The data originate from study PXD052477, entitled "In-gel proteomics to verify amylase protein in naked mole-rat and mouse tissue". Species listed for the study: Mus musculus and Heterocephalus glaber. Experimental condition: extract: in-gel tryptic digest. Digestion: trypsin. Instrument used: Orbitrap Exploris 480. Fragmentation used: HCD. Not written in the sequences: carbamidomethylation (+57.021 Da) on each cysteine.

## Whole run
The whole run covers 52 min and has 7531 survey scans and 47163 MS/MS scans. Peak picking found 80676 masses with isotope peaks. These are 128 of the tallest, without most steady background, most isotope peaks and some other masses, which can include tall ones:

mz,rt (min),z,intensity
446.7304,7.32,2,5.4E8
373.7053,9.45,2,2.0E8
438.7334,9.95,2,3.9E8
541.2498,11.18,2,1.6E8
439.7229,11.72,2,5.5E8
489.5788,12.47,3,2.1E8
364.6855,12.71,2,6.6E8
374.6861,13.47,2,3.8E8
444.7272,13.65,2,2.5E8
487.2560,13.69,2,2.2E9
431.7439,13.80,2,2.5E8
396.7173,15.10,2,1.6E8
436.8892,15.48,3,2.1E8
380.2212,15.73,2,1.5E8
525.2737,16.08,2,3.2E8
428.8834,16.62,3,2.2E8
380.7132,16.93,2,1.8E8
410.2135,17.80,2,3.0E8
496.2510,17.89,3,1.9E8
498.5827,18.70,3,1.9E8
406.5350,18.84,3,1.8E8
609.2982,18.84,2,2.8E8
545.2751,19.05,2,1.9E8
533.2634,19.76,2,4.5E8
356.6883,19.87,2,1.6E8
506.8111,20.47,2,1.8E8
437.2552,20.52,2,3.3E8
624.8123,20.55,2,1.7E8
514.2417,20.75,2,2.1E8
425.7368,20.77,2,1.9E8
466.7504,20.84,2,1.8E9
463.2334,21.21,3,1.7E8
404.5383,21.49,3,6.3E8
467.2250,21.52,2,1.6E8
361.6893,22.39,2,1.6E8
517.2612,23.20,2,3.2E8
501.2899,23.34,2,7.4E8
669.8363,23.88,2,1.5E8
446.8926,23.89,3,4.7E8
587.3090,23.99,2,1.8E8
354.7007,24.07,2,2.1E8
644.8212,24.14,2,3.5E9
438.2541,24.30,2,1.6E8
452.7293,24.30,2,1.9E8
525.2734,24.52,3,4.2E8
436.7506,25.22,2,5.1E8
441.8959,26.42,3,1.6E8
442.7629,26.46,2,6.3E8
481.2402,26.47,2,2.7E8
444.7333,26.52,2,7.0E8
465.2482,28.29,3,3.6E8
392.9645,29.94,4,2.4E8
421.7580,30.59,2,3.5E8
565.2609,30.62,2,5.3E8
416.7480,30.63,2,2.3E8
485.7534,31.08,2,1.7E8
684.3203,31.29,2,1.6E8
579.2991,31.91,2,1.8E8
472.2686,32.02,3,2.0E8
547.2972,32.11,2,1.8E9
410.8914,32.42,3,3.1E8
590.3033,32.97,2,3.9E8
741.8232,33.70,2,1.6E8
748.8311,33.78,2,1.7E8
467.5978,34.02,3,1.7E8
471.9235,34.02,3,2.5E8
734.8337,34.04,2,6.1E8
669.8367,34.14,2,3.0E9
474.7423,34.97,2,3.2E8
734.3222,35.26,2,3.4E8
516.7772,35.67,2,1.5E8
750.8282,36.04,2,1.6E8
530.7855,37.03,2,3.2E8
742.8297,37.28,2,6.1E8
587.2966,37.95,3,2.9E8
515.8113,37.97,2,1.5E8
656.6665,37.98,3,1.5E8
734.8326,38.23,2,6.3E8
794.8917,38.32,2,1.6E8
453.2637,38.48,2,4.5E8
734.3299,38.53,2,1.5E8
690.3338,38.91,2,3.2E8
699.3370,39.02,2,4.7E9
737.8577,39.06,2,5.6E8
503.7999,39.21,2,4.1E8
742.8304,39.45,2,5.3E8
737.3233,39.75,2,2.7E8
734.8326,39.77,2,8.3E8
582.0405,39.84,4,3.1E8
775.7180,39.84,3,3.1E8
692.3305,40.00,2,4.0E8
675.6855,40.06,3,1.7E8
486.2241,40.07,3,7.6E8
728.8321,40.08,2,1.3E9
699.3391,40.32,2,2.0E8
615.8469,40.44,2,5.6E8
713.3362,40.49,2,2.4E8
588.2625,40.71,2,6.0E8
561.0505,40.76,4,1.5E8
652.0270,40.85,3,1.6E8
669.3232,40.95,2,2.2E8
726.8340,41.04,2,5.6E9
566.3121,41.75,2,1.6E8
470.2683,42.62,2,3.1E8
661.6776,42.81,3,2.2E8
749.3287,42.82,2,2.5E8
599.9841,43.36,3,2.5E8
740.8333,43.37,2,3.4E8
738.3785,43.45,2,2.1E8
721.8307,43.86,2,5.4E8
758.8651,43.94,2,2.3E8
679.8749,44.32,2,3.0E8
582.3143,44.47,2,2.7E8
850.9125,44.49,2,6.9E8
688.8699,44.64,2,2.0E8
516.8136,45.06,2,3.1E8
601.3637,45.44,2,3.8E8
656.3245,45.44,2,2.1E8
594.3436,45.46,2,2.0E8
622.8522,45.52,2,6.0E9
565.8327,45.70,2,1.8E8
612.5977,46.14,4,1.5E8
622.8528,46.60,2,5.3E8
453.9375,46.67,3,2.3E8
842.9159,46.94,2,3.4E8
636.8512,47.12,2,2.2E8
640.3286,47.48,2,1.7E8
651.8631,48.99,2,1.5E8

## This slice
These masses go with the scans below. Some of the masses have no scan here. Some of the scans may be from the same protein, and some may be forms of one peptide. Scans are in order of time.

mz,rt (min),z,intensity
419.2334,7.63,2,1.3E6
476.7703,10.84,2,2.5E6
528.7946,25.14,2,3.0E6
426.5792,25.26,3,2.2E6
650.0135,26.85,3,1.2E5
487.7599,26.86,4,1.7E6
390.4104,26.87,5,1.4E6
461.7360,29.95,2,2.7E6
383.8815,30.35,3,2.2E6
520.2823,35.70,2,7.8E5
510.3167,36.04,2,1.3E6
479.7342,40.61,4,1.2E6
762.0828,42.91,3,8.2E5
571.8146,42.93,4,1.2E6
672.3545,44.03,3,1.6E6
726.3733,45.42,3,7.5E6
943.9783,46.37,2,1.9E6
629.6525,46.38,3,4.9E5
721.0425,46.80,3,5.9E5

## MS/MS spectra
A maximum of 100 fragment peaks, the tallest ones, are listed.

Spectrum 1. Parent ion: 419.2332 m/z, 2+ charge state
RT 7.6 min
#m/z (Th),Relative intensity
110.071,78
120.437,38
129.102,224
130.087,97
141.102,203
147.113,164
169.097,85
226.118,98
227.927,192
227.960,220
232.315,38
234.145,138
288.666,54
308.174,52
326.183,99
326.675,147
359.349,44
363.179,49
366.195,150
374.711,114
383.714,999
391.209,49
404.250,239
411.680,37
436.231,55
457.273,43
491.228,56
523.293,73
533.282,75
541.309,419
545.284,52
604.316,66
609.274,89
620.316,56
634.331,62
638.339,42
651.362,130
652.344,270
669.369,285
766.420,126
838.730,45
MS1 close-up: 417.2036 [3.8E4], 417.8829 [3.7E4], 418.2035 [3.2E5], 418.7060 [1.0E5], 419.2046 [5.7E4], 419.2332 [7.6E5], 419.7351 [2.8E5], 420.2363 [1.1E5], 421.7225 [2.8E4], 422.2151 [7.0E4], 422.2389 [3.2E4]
Annotated peaks: 147.113 is y1+, 234.145 is y2+, 404.250 is y4+, 541.309 is y5+, 669.369 is y6+, 766.420 is y7+, 383.714 is y7++, 169.097 is b2+, 604.316 is b6+, 129.102 is y1-H2O+, 130.087 is y1-NH3+, 523.293 is y5-H2O+, 651.362 is y6-H2O+, 652.344 is y6-NH3+, 326.183 is y6-H2O++, 326.675 is y6-NH3++, 374.711 is y7-H2O++, 141.102 is a2+, 226.118 is int PQ, 308.174 is int HGL, 363.179 is int PQH, 436.231 is int QHGL, 533.282 is int PQHGL, 620.316 is int PQHGLS, 110.071 is H immonium
First choice: APQHGLSK - very high
Protein: Probable D-lactate dehydrogenase, mitochondrial (LDHD, A0A0N8EUS0, Heterocephalus glaber)

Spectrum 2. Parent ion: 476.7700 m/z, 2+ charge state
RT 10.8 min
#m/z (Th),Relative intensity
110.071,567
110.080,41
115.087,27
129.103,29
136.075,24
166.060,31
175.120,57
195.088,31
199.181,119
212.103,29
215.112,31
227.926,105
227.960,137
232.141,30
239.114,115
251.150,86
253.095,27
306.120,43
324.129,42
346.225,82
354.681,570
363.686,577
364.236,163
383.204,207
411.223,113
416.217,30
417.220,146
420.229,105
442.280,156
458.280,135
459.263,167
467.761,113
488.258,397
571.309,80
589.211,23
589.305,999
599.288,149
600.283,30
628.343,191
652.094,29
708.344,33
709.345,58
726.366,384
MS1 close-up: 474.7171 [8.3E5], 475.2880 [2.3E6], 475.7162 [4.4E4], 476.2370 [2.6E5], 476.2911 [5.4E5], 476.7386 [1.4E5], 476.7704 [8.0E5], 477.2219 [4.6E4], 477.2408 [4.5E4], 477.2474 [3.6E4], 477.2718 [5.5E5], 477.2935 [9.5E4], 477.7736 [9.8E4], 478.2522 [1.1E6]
Annotated peaks: 175.120 is y1+, 232.141 is y2+, 417.220 is y4+, 488.258 is y5+, 589.305 is y6+, 726.366 is y7+, 363.686 is y7++, 420.229 is y8++, 364.236 is b3+, 215.112 is y2-NH3+, 709.345 is y7-NH3+, 354.681 is y7-H2O++, 411.223 is y8-H2O++, 346.225 is b3-H2O+, 199.181 is a2+, 467.761 is parent-H2O++, 239.114 is int HT, 251.150 is int LH, 110.071 is H immonium
First choice: LLHTAGQGR - very high
Protein: Probable D-lactate dehydrogenase, mitochondrial (LDHD, A0A0N8EUS0, Heterocephalus glaber)

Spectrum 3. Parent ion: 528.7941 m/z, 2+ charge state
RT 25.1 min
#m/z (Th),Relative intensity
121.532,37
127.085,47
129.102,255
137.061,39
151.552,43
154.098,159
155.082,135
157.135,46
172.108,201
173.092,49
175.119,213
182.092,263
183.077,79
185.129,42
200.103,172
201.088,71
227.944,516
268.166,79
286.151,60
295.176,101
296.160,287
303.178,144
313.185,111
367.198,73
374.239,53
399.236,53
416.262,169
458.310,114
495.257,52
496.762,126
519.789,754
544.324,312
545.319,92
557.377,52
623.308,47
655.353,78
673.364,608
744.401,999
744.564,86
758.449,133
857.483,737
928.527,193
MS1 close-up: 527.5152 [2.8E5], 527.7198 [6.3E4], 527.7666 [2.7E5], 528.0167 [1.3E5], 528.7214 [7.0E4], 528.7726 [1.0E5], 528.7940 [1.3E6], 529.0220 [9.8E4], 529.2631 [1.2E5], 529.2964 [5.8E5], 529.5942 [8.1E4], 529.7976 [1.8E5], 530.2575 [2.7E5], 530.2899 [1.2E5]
Annotated peaks: 175.119 is y1+, 303.178 is y2+, 416.262 is y3+, 544.324 is y4+, 673.364 is y5+, 744.401 is y6+, 857.483 is y7+, 928.527 is y8+, 200.103 is b2+, 313.185 is b3+, 286.151 is y2-NH3+, 399.236 is y3-NH3+, 655.353 is y5-H2O+, 182.092 is b2-H2O+, 183.077 is b2-NH3+, 295.176 is b3-H2O+, 296.160 is b3-NH3+, 367.198 is b4-NH3+, 495.257 is b5-H2O+, 172.108 is a2+, 519.789 is parent-H2O++, 157.135 is int AL-CO, 173.092 is int AE-CO, 185.129 is int AL, 201.088 is int AE
First choice: QALAEQLQR - very high
Protein: Probable D-lactate dehydrogenase, mitochondrial (LDHD, A0A0N8EUS0, Heterocephalus glaber)

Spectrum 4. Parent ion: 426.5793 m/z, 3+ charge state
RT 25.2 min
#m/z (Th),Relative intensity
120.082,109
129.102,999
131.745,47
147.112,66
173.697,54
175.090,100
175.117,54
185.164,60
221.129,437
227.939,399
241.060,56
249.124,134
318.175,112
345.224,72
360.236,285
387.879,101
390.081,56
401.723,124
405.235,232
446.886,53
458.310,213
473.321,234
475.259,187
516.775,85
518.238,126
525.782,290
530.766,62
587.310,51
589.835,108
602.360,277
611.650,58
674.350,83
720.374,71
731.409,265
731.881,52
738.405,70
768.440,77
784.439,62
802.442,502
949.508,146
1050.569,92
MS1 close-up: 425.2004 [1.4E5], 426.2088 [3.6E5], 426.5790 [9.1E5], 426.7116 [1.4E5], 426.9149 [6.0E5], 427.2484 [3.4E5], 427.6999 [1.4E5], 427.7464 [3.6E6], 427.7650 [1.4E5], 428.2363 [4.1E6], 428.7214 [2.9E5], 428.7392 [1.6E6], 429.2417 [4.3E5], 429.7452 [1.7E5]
Annotated peaks: 147.112 is y1+, 360.236 is y3+, 473.321 is y4+, 602.360 is y5+, 731.409 is y6+, 802.442 is y7+, 401.723 is y7++, 949.508 is y8+, 475.259 is y8++, 1050.569 is y9+, 525.782 is y9++, 589.835 is y10++, 129.102 is y1-H2O+, 784.439 is y7-H2O+, 516.775 is y9-H2O++, 221.129 is int TF-CO, 249.124 is int TF, 120.082 is F immonium
First choice: VKTFAEELGRK - very high
Protein: Probable D-lactate dehydrogenase, mitochondrial (LDHD, A0A0N8EUS0, Heterocephalus glaber)

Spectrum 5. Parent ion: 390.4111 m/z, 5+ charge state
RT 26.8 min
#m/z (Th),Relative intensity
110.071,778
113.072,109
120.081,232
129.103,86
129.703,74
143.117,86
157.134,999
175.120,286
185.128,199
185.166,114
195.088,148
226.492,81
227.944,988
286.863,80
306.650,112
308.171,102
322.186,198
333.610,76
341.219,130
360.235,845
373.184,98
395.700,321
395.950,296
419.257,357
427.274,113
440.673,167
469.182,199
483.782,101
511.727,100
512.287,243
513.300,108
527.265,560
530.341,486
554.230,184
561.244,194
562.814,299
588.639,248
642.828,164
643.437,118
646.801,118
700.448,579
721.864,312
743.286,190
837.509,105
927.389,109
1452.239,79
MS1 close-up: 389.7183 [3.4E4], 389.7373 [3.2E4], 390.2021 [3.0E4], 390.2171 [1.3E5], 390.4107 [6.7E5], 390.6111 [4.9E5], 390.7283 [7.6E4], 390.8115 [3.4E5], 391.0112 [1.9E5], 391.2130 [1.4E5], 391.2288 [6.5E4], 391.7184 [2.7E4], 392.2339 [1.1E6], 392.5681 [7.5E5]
Annotated peaks: 175.120 is y1+, 360.235 is y3+, 530.341 is y5+, 700.448 is y7+, 837.509 is y8+, 419.257 is y8++, 483.782 is y9++, 512.287 is y10++, 562.814 is y11++, 642.828 is y12++, 721.864 is y14++, 527.265 is y15+++, 588.639 is y17+++, 185.128 is b2+, 157.134 is a2+, 195.088 is int HG, 308.171 is int LHG, 322.186 is int ALH, 341.219 is int GIGI, 110.071 is H immonium
First choice: ALALHGTCTGEHGIGIGKR - very high
Protein: Probable D-lactate dehydrogenase, mitochondrial (LDHD, A0A0N8EUS0, Heterocephalus glaber)

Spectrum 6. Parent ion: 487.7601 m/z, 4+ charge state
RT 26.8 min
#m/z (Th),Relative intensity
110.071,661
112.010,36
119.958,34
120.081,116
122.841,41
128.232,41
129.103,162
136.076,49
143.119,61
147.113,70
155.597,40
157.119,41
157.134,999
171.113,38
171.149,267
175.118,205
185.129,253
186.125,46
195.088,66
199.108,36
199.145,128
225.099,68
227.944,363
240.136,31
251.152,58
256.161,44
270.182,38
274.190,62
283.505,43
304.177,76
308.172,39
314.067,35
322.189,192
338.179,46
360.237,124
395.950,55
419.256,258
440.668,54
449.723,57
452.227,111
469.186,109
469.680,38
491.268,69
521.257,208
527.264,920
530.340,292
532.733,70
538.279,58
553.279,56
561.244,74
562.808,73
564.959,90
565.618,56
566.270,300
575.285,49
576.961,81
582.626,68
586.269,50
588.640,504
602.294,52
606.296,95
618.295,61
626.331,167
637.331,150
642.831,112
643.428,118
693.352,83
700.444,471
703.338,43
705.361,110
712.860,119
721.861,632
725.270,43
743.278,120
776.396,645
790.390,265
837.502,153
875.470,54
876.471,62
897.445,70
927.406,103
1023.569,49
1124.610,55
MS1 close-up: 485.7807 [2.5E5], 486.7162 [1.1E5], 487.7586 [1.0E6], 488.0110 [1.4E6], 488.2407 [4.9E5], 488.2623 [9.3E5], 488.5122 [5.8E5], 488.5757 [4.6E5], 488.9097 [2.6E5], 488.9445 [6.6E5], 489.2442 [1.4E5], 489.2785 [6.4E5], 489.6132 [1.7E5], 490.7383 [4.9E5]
Same neutral mass as scan 5, in a different charge state and at about the same time. The peaks in common include scan 5's y7+, y8+, y8++, y11++, y12++, y14++, y15+++ and y17+++.
Annotated peaks: 175.118 is y1+, 360.237 is y3+, 530.340 is y5+, 643.428 is y6+, 700.444 is y7+, 837.502 is y8+, 419.256 is y8++, 1023.569 is y10+, 1124.610 is y11+, 562.808 is y11++, 642.831 is y12++, 693.352 is y13++, 721.861 is y14++, 790.390 is y15++, 527.264 is y15+++, 564.959 is y16+++, 588.640 is y17+++, 626.331 is y18+++, 185.129 is b2+, 256.161 is b3+, 712.860 is y14-H2O++, 157.134 is a2+, 143.119 is int GI-CO, 171.113 is int GI, 186.125 is int GK, 195.088 is int HG, 251.152 is int LH, 308.172 is int LHG, 322.189 is int ALH, 110.071 is H immonium
First choice: ALALHGTCTGEHGIGIGKR - very high
Protein: Probable D-lactate dehydrogenase, mitochondrial (LDHD, A0A0N8EUS0, Heterocephalus glaber)
Likely interfering peptide: HSINNPYSQFQK (3+), giving 147.113 is y1+, 225.099 is b2+, 452.227 is b4+, 566.270 is b5+, 637.331 is y5+, 897.445 is y7+

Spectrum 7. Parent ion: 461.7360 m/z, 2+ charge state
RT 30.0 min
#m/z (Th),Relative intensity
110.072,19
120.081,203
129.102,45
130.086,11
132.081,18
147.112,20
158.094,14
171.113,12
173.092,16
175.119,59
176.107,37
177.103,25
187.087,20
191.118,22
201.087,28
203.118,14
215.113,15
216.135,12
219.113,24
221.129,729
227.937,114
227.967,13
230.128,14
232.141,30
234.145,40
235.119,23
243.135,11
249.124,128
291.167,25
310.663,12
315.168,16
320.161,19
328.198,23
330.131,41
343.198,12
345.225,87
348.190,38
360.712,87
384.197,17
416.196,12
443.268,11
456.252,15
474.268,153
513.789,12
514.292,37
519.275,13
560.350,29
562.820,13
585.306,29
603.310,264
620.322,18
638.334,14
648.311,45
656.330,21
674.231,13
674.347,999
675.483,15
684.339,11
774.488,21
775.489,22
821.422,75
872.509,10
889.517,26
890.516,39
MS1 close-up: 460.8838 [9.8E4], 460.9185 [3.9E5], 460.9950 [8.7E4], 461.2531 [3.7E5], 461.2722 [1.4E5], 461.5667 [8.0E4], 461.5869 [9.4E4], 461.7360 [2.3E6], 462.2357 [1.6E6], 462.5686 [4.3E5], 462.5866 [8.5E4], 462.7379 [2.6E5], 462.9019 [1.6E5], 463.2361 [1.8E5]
Annotated peaks: 175.119 is y1+, 232.141 is y2+, 345.225 is y3+, 474.268 is y4+, 603.310 is y5+, 674.347 is y6+, 821.422 is y7+, 249.124 is b2+, 320.161 is b3+, 158.094 is y1-NH3+, 215.113 is y2-NH3+, 328.198 is y3-NH3+, 456.252 is y4-H2O+, 585.306 is y5-H2O+, 221.129 is a2+, 171.113 is int LG, 173.092 is int AE-CO, 191.118 is int FA-CO, 201.087 is int AE, 219.113 is int FA, 243.135 is int EL, 330.131 is int AEE, 120.081 is F immonium
First choice: TFAEELGR - very high
Protein: Probable D-lactate dehydrogenase, mitochondrial (LDHD, A0A0N8EUS0, Heterocephalus glaber)

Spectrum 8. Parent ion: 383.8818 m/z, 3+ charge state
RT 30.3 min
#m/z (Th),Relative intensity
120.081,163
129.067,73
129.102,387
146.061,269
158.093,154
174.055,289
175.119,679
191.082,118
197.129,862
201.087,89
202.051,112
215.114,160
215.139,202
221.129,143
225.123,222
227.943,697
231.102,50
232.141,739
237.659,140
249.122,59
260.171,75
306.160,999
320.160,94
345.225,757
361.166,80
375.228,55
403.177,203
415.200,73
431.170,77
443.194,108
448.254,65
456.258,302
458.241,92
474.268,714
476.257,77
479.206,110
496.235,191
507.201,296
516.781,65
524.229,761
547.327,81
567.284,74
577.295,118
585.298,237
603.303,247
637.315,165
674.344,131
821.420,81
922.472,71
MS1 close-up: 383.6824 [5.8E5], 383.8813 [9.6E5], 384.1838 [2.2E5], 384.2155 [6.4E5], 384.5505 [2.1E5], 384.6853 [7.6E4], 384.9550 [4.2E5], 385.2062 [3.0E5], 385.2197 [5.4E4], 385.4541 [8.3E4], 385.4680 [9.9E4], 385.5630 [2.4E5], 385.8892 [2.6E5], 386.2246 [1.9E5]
Relative to scan 4, the neutral mass is about 128.09 Da lighter. Moved by the same mass: scan 4's y3+ to 232.141 (y2+ here), y4+ to 345.225 (y3+ here), y5+ to 474.268 (y4+ here), y6+ to 603.303 (y5+ here), y7+ to 674.344 (y6+ here).
Annotated peaks: 175.119 is y1+, 232.141 is y2+, 345.225 is y3+, 474.268 is y4+, 603.303 is y5+, 674.344 is y6+, 821.420 is y7+, 922.472 is y8+, 547.327 is b5+, 158.093 is y1-NH3+, 215.114 is y2-NH3+, 456.258 is y4-H2O+, 585.298 is y5-H2O+, 516.781 is y9-H2O++, 320.160 is int TFA, 448.254 is int KTFA, 120.081 is F immonium
First choice: VKTFAEELGR - very high
Protein: Probable D-lactate dehydrogenase, mitochondrial (LDHD, A0A0N8EUS0, Heterocephalus glaber)

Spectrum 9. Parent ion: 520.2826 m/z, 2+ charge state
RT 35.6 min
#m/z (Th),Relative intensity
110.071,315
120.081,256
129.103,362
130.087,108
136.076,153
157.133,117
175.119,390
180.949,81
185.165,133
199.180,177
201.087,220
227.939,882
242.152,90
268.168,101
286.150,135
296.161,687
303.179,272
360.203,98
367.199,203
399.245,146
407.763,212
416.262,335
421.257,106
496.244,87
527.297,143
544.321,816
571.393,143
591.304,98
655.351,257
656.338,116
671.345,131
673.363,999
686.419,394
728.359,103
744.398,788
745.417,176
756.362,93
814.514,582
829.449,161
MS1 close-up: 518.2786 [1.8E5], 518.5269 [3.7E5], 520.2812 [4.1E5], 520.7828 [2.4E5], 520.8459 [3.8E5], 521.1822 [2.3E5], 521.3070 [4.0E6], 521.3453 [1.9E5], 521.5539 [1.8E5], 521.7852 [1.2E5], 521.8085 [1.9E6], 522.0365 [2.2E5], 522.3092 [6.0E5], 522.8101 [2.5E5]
Compared with scan 3, the neutral mass is about 17.02 Da lighter. The peaks in common include that scan's y1+, y2+, y3+, y4+, y5+ and y6+. Moved by the same mass: scan 3's b3+ to 296.161.
Annotated peaks: 175.119 is y1+, 303.179 is y2+, 416.262 is y3+, 544.321 is y4+, 673.363 is y5+, 744.398 is y6+, 296.161 is b3+, 367.199 is b4+, 496.244 is b5+, 286.150 is y2-NH3+, 527.297 is y4-NH3+, 655.351 is y5-H2O+, 656.338 is y5-NH3+, 268.168 is a3+, 201.087 is int AE, 242.152 is int QL
First choice: (-17.03)-QALAEQLQR - very high
Protein: Probable D-lactate dehydrogenase, mitochondrial (LDHD, A0A0N8EUS0, Heterocephalus glaber)

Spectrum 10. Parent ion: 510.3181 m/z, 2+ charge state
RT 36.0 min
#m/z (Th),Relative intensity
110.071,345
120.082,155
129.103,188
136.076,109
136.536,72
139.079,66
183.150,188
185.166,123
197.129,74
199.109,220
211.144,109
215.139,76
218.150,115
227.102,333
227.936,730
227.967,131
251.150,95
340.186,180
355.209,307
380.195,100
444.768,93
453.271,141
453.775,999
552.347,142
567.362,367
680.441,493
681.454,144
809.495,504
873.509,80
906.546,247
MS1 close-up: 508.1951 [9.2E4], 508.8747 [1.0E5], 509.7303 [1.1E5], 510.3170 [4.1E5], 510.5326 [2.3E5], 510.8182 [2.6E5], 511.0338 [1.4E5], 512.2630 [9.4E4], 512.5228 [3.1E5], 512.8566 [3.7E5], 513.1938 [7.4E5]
Annotated peaks: 218.150 is y2+, 355.209 is y3+, 567.362 is y5+, 680.441 is y6+, 809.495 is y7+, 906.546 is y8+, 453.775 is y8++, 211.144 is b2+, 340.186 is b3+, 453.271 is b4+, 873.509 is b8+, 129.103 is y1-H2O+, 444.768 is y8-H2O++, 183.150 is a2+, 199.109 is int PE-CO, 227.102 is int PE, 110.071 is H immonium
First choice: LPEILVHAK - very high
Protein: Probable D-lactate dehydrogenase, mitochondrial (LDHD, A0A0N8EUS0, Heterocephalus glaber)

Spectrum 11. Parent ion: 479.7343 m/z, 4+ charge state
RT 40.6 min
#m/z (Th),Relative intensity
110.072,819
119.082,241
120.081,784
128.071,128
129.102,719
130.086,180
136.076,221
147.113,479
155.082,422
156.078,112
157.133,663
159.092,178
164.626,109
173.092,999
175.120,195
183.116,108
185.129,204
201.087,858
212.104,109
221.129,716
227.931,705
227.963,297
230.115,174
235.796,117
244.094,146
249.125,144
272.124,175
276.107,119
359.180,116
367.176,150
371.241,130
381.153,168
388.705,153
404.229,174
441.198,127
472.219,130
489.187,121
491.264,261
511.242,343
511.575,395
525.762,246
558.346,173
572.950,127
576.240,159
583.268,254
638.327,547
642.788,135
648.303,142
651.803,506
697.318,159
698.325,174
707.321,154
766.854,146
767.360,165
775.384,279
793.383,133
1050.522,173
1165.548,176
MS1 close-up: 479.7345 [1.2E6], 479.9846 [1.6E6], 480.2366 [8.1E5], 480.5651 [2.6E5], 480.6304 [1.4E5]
Annotated peaks: 147.113 is y1+, 404.229 is y3+, 491.264 is y4+, 638.327 is y5+, 775.384 is y6+, 1050.522 is y9+, 525.762 is y9++, 1165.548 is y10+, 583.268 is y10++, 651.803 is y11++, 511.242 is y13+++, 201.087 is b2+, 272.124 is b3+, 129.102 is y1-H2O+, 130.086 is y1-NH3+, 642.788 is y11-H2O++, 707.321 is y12-NH3++, 173.092 is a2+, 157.133 is int AI-CO, 185.129 is int AI, 212.104 is int TQ-H2O, 230.115 is int TQ, 244.094 is int N(+0.98)GA, 367.176 is int TQH, 381.153 is int QHN(+0.98), 110.072 is H immonium, 120.081 is F immonium, 159.092 is W immonium, 511.575 is y13+++ iso1
First choice: AEAITQHN(+0.98)GAFHFSWAK - very high
Protein: Probable D-lactate dehydrogenase, mitochondrial (LDHD, A0A0N8EUS0, Heterocephalus glaber)

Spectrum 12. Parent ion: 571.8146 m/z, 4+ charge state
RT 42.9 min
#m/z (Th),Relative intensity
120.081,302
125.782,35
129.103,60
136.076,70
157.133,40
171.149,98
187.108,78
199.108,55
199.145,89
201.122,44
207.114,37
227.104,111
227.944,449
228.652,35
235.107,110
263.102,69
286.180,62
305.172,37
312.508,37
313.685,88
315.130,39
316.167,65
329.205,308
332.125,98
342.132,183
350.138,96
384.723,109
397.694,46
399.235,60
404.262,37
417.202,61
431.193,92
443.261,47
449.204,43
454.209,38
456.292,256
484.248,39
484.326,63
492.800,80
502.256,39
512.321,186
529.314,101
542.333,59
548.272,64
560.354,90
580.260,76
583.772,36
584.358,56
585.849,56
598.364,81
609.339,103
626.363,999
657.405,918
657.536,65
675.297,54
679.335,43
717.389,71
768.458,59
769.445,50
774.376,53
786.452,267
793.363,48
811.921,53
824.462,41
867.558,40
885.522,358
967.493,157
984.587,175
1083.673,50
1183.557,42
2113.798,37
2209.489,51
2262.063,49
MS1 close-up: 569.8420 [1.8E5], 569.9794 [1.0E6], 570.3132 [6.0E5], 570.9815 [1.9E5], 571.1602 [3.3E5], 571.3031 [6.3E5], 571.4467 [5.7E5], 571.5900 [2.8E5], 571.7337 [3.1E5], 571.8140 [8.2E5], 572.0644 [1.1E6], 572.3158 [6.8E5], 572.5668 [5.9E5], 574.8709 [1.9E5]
Annotated peaks: 404.262 is y3+, 560.354 is y5+, 657.405 is y6+, 329.205 is y6++, 786.452 is y7+, 885.522 is y8+, 443.261 is y8++, 984.587 is y9+, 492.800 is y9++, 1083.673 is y10+, 542.333 is y10++, 585.849 is y11++, 399.235 is b3+, 512.321 is b4+, 626.363 is b5+, 313.685 is b5++, 967.493 is b8+, 484.248 is b8++, 129.103 is y1-H2O+, 384.723 is y7-H2O++, 609.339 is b5-NH3+, 305.172 is b5-NH3++, 1183.557 is b10-H2O+, 484.326 is a4+, 171.149 is int VV-CO, 187.108 is int SV, 199.108 is int PE-CO, 199.145 is int VV, 201.122 is int VT, 207.114 is int FS-CO, 227.104 is int PE, 235.107 is int FS, 263.102 is int DF, 286.180 is int SVV, 332.125 is int DFS-H2O, 342.132 is int PED, 350.138 is int DFS, 449.204 is int DFSV, 675.297 is int PEDFSV, 120.081 is F immonium
First choice: IRELNPEDFSVVVEPGVTRK - very high
Protein: Probable D-lactate dehydrogenase, mitochondrial (LDHD, A0A0N8EUS0, Heterocephalus glaber)

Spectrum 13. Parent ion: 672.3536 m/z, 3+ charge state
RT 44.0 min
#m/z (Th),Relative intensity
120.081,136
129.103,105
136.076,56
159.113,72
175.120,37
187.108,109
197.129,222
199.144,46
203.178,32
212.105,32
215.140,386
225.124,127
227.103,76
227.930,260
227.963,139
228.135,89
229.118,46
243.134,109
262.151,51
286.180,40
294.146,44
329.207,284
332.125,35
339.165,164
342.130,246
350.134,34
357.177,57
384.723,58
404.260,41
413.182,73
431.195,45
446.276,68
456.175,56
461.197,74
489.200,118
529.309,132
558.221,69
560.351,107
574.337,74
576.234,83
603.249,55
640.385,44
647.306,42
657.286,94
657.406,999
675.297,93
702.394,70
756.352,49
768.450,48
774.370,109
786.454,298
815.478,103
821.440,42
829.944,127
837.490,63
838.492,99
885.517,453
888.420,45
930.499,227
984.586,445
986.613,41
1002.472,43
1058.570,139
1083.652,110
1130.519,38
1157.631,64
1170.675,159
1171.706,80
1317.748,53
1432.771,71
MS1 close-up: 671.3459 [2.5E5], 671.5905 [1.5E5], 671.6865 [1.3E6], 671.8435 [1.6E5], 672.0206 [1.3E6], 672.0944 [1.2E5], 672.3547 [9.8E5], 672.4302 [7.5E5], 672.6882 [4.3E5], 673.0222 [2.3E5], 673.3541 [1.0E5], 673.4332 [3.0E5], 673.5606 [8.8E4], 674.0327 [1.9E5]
Relative to scan 12, the neutral mass is about 269.19 Da lighter. The peaks in common include scan 12's y3+, y5+, y6+, y6++, y7+, y8+, y9+ and y10+. Moved by the same mass: scan 12's b4+ to 243.134 (b2+ here), b5+ to 357.177 (b3+ here).
Annotated peaks: 404.260 is y3+, 560.351 is y5+, 657.406 is y6+, 329.207 is y6++, 786.454 is y7+, 885.517 is y8+, 984.586 is y9+, 1083.652 is y10+, 1170.675 is y11+, 1317.748 is y12+, 1432.771 is y13+, 829.944 is y15++, 243.134 is b2+, 357.177 is b3+, 129.103 is y1-H2O+, 640.385 is y6-NH3+, 384.723 is y7-H2O++, 225.124 is b2-H2O+, 339.165 is b3-H2O+, 215.140 is a2+, 199.144 is int VV, 212.105 is int NP, 227.103 is int PE, 228.135 is int LN, 229.118 is int VE, 332.125 is int DFS-H2O, 342.130 is int PED, 350.134 is int DFS, 456.175 is int NPED, 489.200 is int PEDF, 576.234 is int PEDFS, 675.297 is int PEDFSV, 120.081 is F immonium
First choice: ELNPEDFSVVVEPGVTRK - very high
Protein: Probable D-lactate dehydrogenase, mitochondrial (LDHD, A0A0N8EUS0, Heterocephalus glaber)
Likely interfering peptide: SVVQDLQQAISR (2+), giving 175.120 is y1+, 187.108 is b2+, 262.151 is y2+, 446.276 is y4+, 702.394 is y6+, 815.478 is y7+, 930.499 is y8+, 1157.631 is y10+

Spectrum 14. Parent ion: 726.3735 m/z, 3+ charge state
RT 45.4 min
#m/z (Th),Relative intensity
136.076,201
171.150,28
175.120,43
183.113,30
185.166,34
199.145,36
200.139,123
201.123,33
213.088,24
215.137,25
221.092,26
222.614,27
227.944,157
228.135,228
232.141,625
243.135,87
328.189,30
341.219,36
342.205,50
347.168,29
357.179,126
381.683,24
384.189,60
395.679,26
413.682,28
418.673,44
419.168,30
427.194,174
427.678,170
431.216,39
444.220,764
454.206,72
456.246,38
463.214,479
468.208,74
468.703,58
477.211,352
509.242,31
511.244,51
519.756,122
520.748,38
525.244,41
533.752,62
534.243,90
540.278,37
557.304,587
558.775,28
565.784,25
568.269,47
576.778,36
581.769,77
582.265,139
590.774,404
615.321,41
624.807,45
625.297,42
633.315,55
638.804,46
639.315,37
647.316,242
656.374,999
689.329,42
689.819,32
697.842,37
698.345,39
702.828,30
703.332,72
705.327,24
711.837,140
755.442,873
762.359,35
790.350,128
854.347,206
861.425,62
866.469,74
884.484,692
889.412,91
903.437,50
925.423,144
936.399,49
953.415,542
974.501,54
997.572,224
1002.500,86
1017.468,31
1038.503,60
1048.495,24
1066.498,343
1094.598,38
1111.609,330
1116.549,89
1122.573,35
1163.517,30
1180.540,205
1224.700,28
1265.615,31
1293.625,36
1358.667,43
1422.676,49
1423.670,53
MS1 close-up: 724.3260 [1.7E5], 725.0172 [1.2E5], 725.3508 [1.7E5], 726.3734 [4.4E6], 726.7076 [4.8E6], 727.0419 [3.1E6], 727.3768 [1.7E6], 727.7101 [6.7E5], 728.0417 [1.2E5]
Annotated peaks: 175.120 is y1+, 232.141 is y2+, 347.168 is y3+, 444.220 is y4+, 222.614 is y4++, 557.304 is y5+, 656.374 is y6+, 755.442 is y7+, 884.484 is y8+, 997.572 is y9+, 1111.609 is y10+, 1224.700 is y11+, 221.092 is b2+, 854.347 is b7+, 427.678 is b7++, 953.415 is b8+, 477.211 is b8++, 1066.498 is b9+, 533.752 is b9++, 1180.540 is b10+, 590.774 is b10++, 1293.625 is b11+, 647.316 is b11++, 1422.676 is b12+, 711.837 is b12++, 427.194 is y4-NH3+, 540.278 is y5-NH3+, 866.469 is y8-H2O+, 790.350 is b7-CH4SO+, 418.673 is b7-H2O++, 419.168 is b7-NH3++, 889.412 is b8-CH4SO+, 468.208 is b8-H2O++, 468.703 is b8-NH3++, 1002.500 is b9-CH4SO+, 1048.495 is b9-H2O+, 525.244 is b9-NH3++, 1116.549 is b10-CH4SO+, 1163.517 is b10-NH3+, 581.769 is b10-H2O++, 582.265 is b10-NH3++, 638.804 is b11-NH3++, 1358.667 is b12-CH4SO+, 702.828 is b12-H2O++, 925.423 is a8+, 1038.503 is a9+, 171.150 is int VV-CO, 199.145 is int VV, 200.139 is int IN-CO, 213.088 is int PD, 215.137 is int LE-CO, 228.135 is int IN, 243.135 is int LE, 328.189 is int EVV, 341.219 is int INL, 342.205 is int LEV, 357.179 is int NLE, 456.246 is int NLEV, 136.076 is Y immonium, 1423.670 is b12+ iso1
First choice: YGTM(+15.99)RDNVINLEVVLPDGR - very high
Protein: Probable D-lactate dehydrogenase, mitochondrial (LDHD, A0A0N8EUS0, Heterocephalus glaber)

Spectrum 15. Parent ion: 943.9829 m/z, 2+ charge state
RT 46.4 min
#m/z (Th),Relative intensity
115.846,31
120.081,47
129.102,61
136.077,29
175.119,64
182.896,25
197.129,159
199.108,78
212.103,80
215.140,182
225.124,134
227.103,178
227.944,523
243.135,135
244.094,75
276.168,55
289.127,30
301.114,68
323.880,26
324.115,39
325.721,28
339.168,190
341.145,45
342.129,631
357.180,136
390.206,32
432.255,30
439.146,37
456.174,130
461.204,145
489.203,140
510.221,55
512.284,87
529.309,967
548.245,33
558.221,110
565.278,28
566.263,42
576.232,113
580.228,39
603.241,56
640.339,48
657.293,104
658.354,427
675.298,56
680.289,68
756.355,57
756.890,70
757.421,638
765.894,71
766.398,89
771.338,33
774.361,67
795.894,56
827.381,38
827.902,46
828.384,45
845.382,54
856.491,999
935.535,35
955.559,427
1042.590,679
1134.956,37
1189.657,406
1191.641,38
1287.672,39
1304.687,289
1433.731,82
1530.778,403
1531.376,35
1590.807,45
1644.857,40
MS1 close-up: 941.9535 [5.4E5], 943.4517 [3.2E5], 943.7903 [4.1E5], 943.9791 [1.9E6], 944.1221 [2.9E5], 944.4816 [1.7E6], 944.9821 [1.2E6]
Compared with scan 13, this peptide measures about 128.09 Da lighter. Shared peaks include that scan's b2+ and b3+. Shifted by that mass: that scan's y3+ to 276.168 (y2+ here), y5+ to 432.255 (y4+ here), y6+ to 529.309 (y5+ here), y7+ to 658.354 (y6+ here), y8+ to 757.421 (y7+ here).
Annotated peaks: 175.119 is y1+, 276.168 is y2+, 432.255 is y4+, 529.309 is y5+, 658.354 is y6+, 757.421 is y7+, 856.491 is y8+, 955.559 is y9+, 1042.590 is y10+, 1189.657 is y11+, 1304.687 is y12+, 1433.731 is y13+, 1530.778 is y14+, 765.894 is y14++, 243.135 is b2+, 357.180 is b3+, 512.284 is y5-NH3+, 640.339 is y6-H2O+, 1287.672 is y12-NH3+, 756.890 is y14-H2O++, 225.124 is b2-H2O+, 339.168 is b3-H2O+, 680.289 is b6-H2O+, 215.140 is a2+, 199.108 is int PE-CO, 212.103 is int NP, 227.103 is int PE, 341.145 is int NPE, 342.129 is int PED, 456.174 is int NPED, 489.203 is int PEDF, 576.232 is int PEDFS, 675.298 is int PEDFSV, 120.081 is F immonium, 766.398 is y14++ iso1
First choice: ELNPEDFSVVVEPGVTR - very high
Protein: Probable D-lactate dehydrogenase, mitochondrial (LDHD, A0A0N8EUS0, Heterocephalus glaber)

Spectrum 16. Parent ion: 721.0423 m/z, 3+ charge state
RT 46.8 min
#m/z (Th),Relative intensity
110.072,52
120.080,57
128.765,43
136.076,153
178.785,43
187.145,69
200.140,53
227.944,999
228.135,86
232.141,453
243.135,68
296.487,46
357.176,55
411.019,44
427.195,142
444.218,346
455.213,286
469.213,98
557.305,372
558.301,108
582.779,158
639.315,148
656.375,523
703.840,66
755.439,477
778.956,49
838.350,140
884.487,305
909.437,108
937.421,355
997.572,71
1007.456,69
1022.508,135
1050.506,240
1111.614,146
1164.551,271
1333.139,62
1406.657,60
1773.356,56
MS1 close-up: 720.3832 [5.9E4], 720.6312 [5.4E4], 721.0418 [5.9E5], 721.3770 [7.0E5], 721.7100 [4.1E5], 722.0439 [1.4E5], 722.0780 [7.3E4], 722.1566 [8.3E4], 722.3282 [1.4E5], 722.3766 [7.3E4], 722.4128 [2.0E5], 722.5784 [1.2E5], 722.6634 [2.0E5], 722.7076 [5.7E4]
Against scan 14, this peptide measures about 15.99 Da lighter. Shared peaks include that scan's y2+, y4+, y5+, y6+, y7+, y8+, y9+ and y10+. Shifted by that mass, divided by the ion's charge: scan 14's b7+ to 838.350, b8+ to 937.421, b8++ to 469.213, b9+ to 1050.506, b10+ to 1164.551.
Annotated peaks: 232.141 is y2+, 444.218 is y4+, 557.305 is y5+, 656.375 is y6+, 755.439 is y7+, 884.487 is y8+, 997.572 is y9+, 1111.614 is y10+, 838.350 is b7+, 937.421 is b8+, 469.213 is b8++, 1050.506 is b9+, 1164.551 is b10+, 582.779 is b10++, 639.315 is b11++, 1406.657 is b12+, 703.840 is b12++, 427.195 is y4-NH3+, 1022.508 is a9+, 200.140 is int IN-CO, 228.135 is int IN, 243.135 is int LE, 357.176 is int NLE, 136.076 is Y immonium
First choice: YGTMRDNVINLEVVLPDGR - very high
Protein: Probable D-lactate dehydrogenase, mitochondrial (LDHD, A0A0N8EUS0, Heterocephalus glaber)

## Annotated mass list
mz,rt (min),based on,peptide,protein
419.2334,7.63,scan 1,APQHGLSK,LDHD
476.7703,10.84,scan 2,LLHTAGQGR,LDHD
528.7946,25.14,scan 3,QALAEQLQR,LDHD
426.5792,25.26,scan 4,VKTFAEELGRK,LDHD
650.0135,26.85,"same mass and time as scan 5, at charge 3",ALALHGTCTGEHGIGIGKR,LDHD
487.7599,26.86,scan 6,ALALHGTCTGEHGIGIGKR,LDHD
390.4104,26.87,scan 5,ALALHGTCTGEHGIGIGKR,LDHD
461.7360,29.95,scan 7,TFAEELGR,LDHD
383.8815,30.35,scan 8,VKTFAEELGR,LDHD
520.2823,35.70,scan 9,(-17.03)-QALAEQLQR,LDHD
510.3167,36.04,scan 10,LPEILVHAK,LDHD
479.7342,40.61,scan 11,AEAITQHN(+0.98)GAFHFSWAK,LDHD
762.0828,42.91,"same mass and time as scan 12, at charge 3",IRELNPEDFSVVVEPGVTRK,LDHD
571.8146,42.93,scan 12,IRELNPEDFSVVVEPGVTRK,LDHD
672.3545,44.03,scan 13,ELNPEDFSVVVEPGVTRK,LDHD
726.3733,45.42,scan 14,YGTM(+15.99)RDNVINLEVVLPDGR,LDHD
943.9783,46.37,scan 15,ELNPEDFSVVVEPGVTR,LDHD
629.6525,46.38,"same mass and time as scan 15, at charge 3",ELNPEDFSVVVEPGVTR,LDHD
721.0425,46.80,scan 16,YGTMRDNVINLEVVLPDGR,LDHD

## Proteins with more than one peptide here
- Scans 1, 2, 3, 4, 5, 6, 7, 8, 9, 10, 11, 12, 13, 14, 15 and 16: 13 peptides of Probable D-lactate dehydrogenase, mitochondrial (LDHD, A0A0N8EUS0, Heterocephalus glaber). These scans cover residues 22-29, 122-141, 180-207, 310-335, 375-383 and 421-450 of its 484 residues.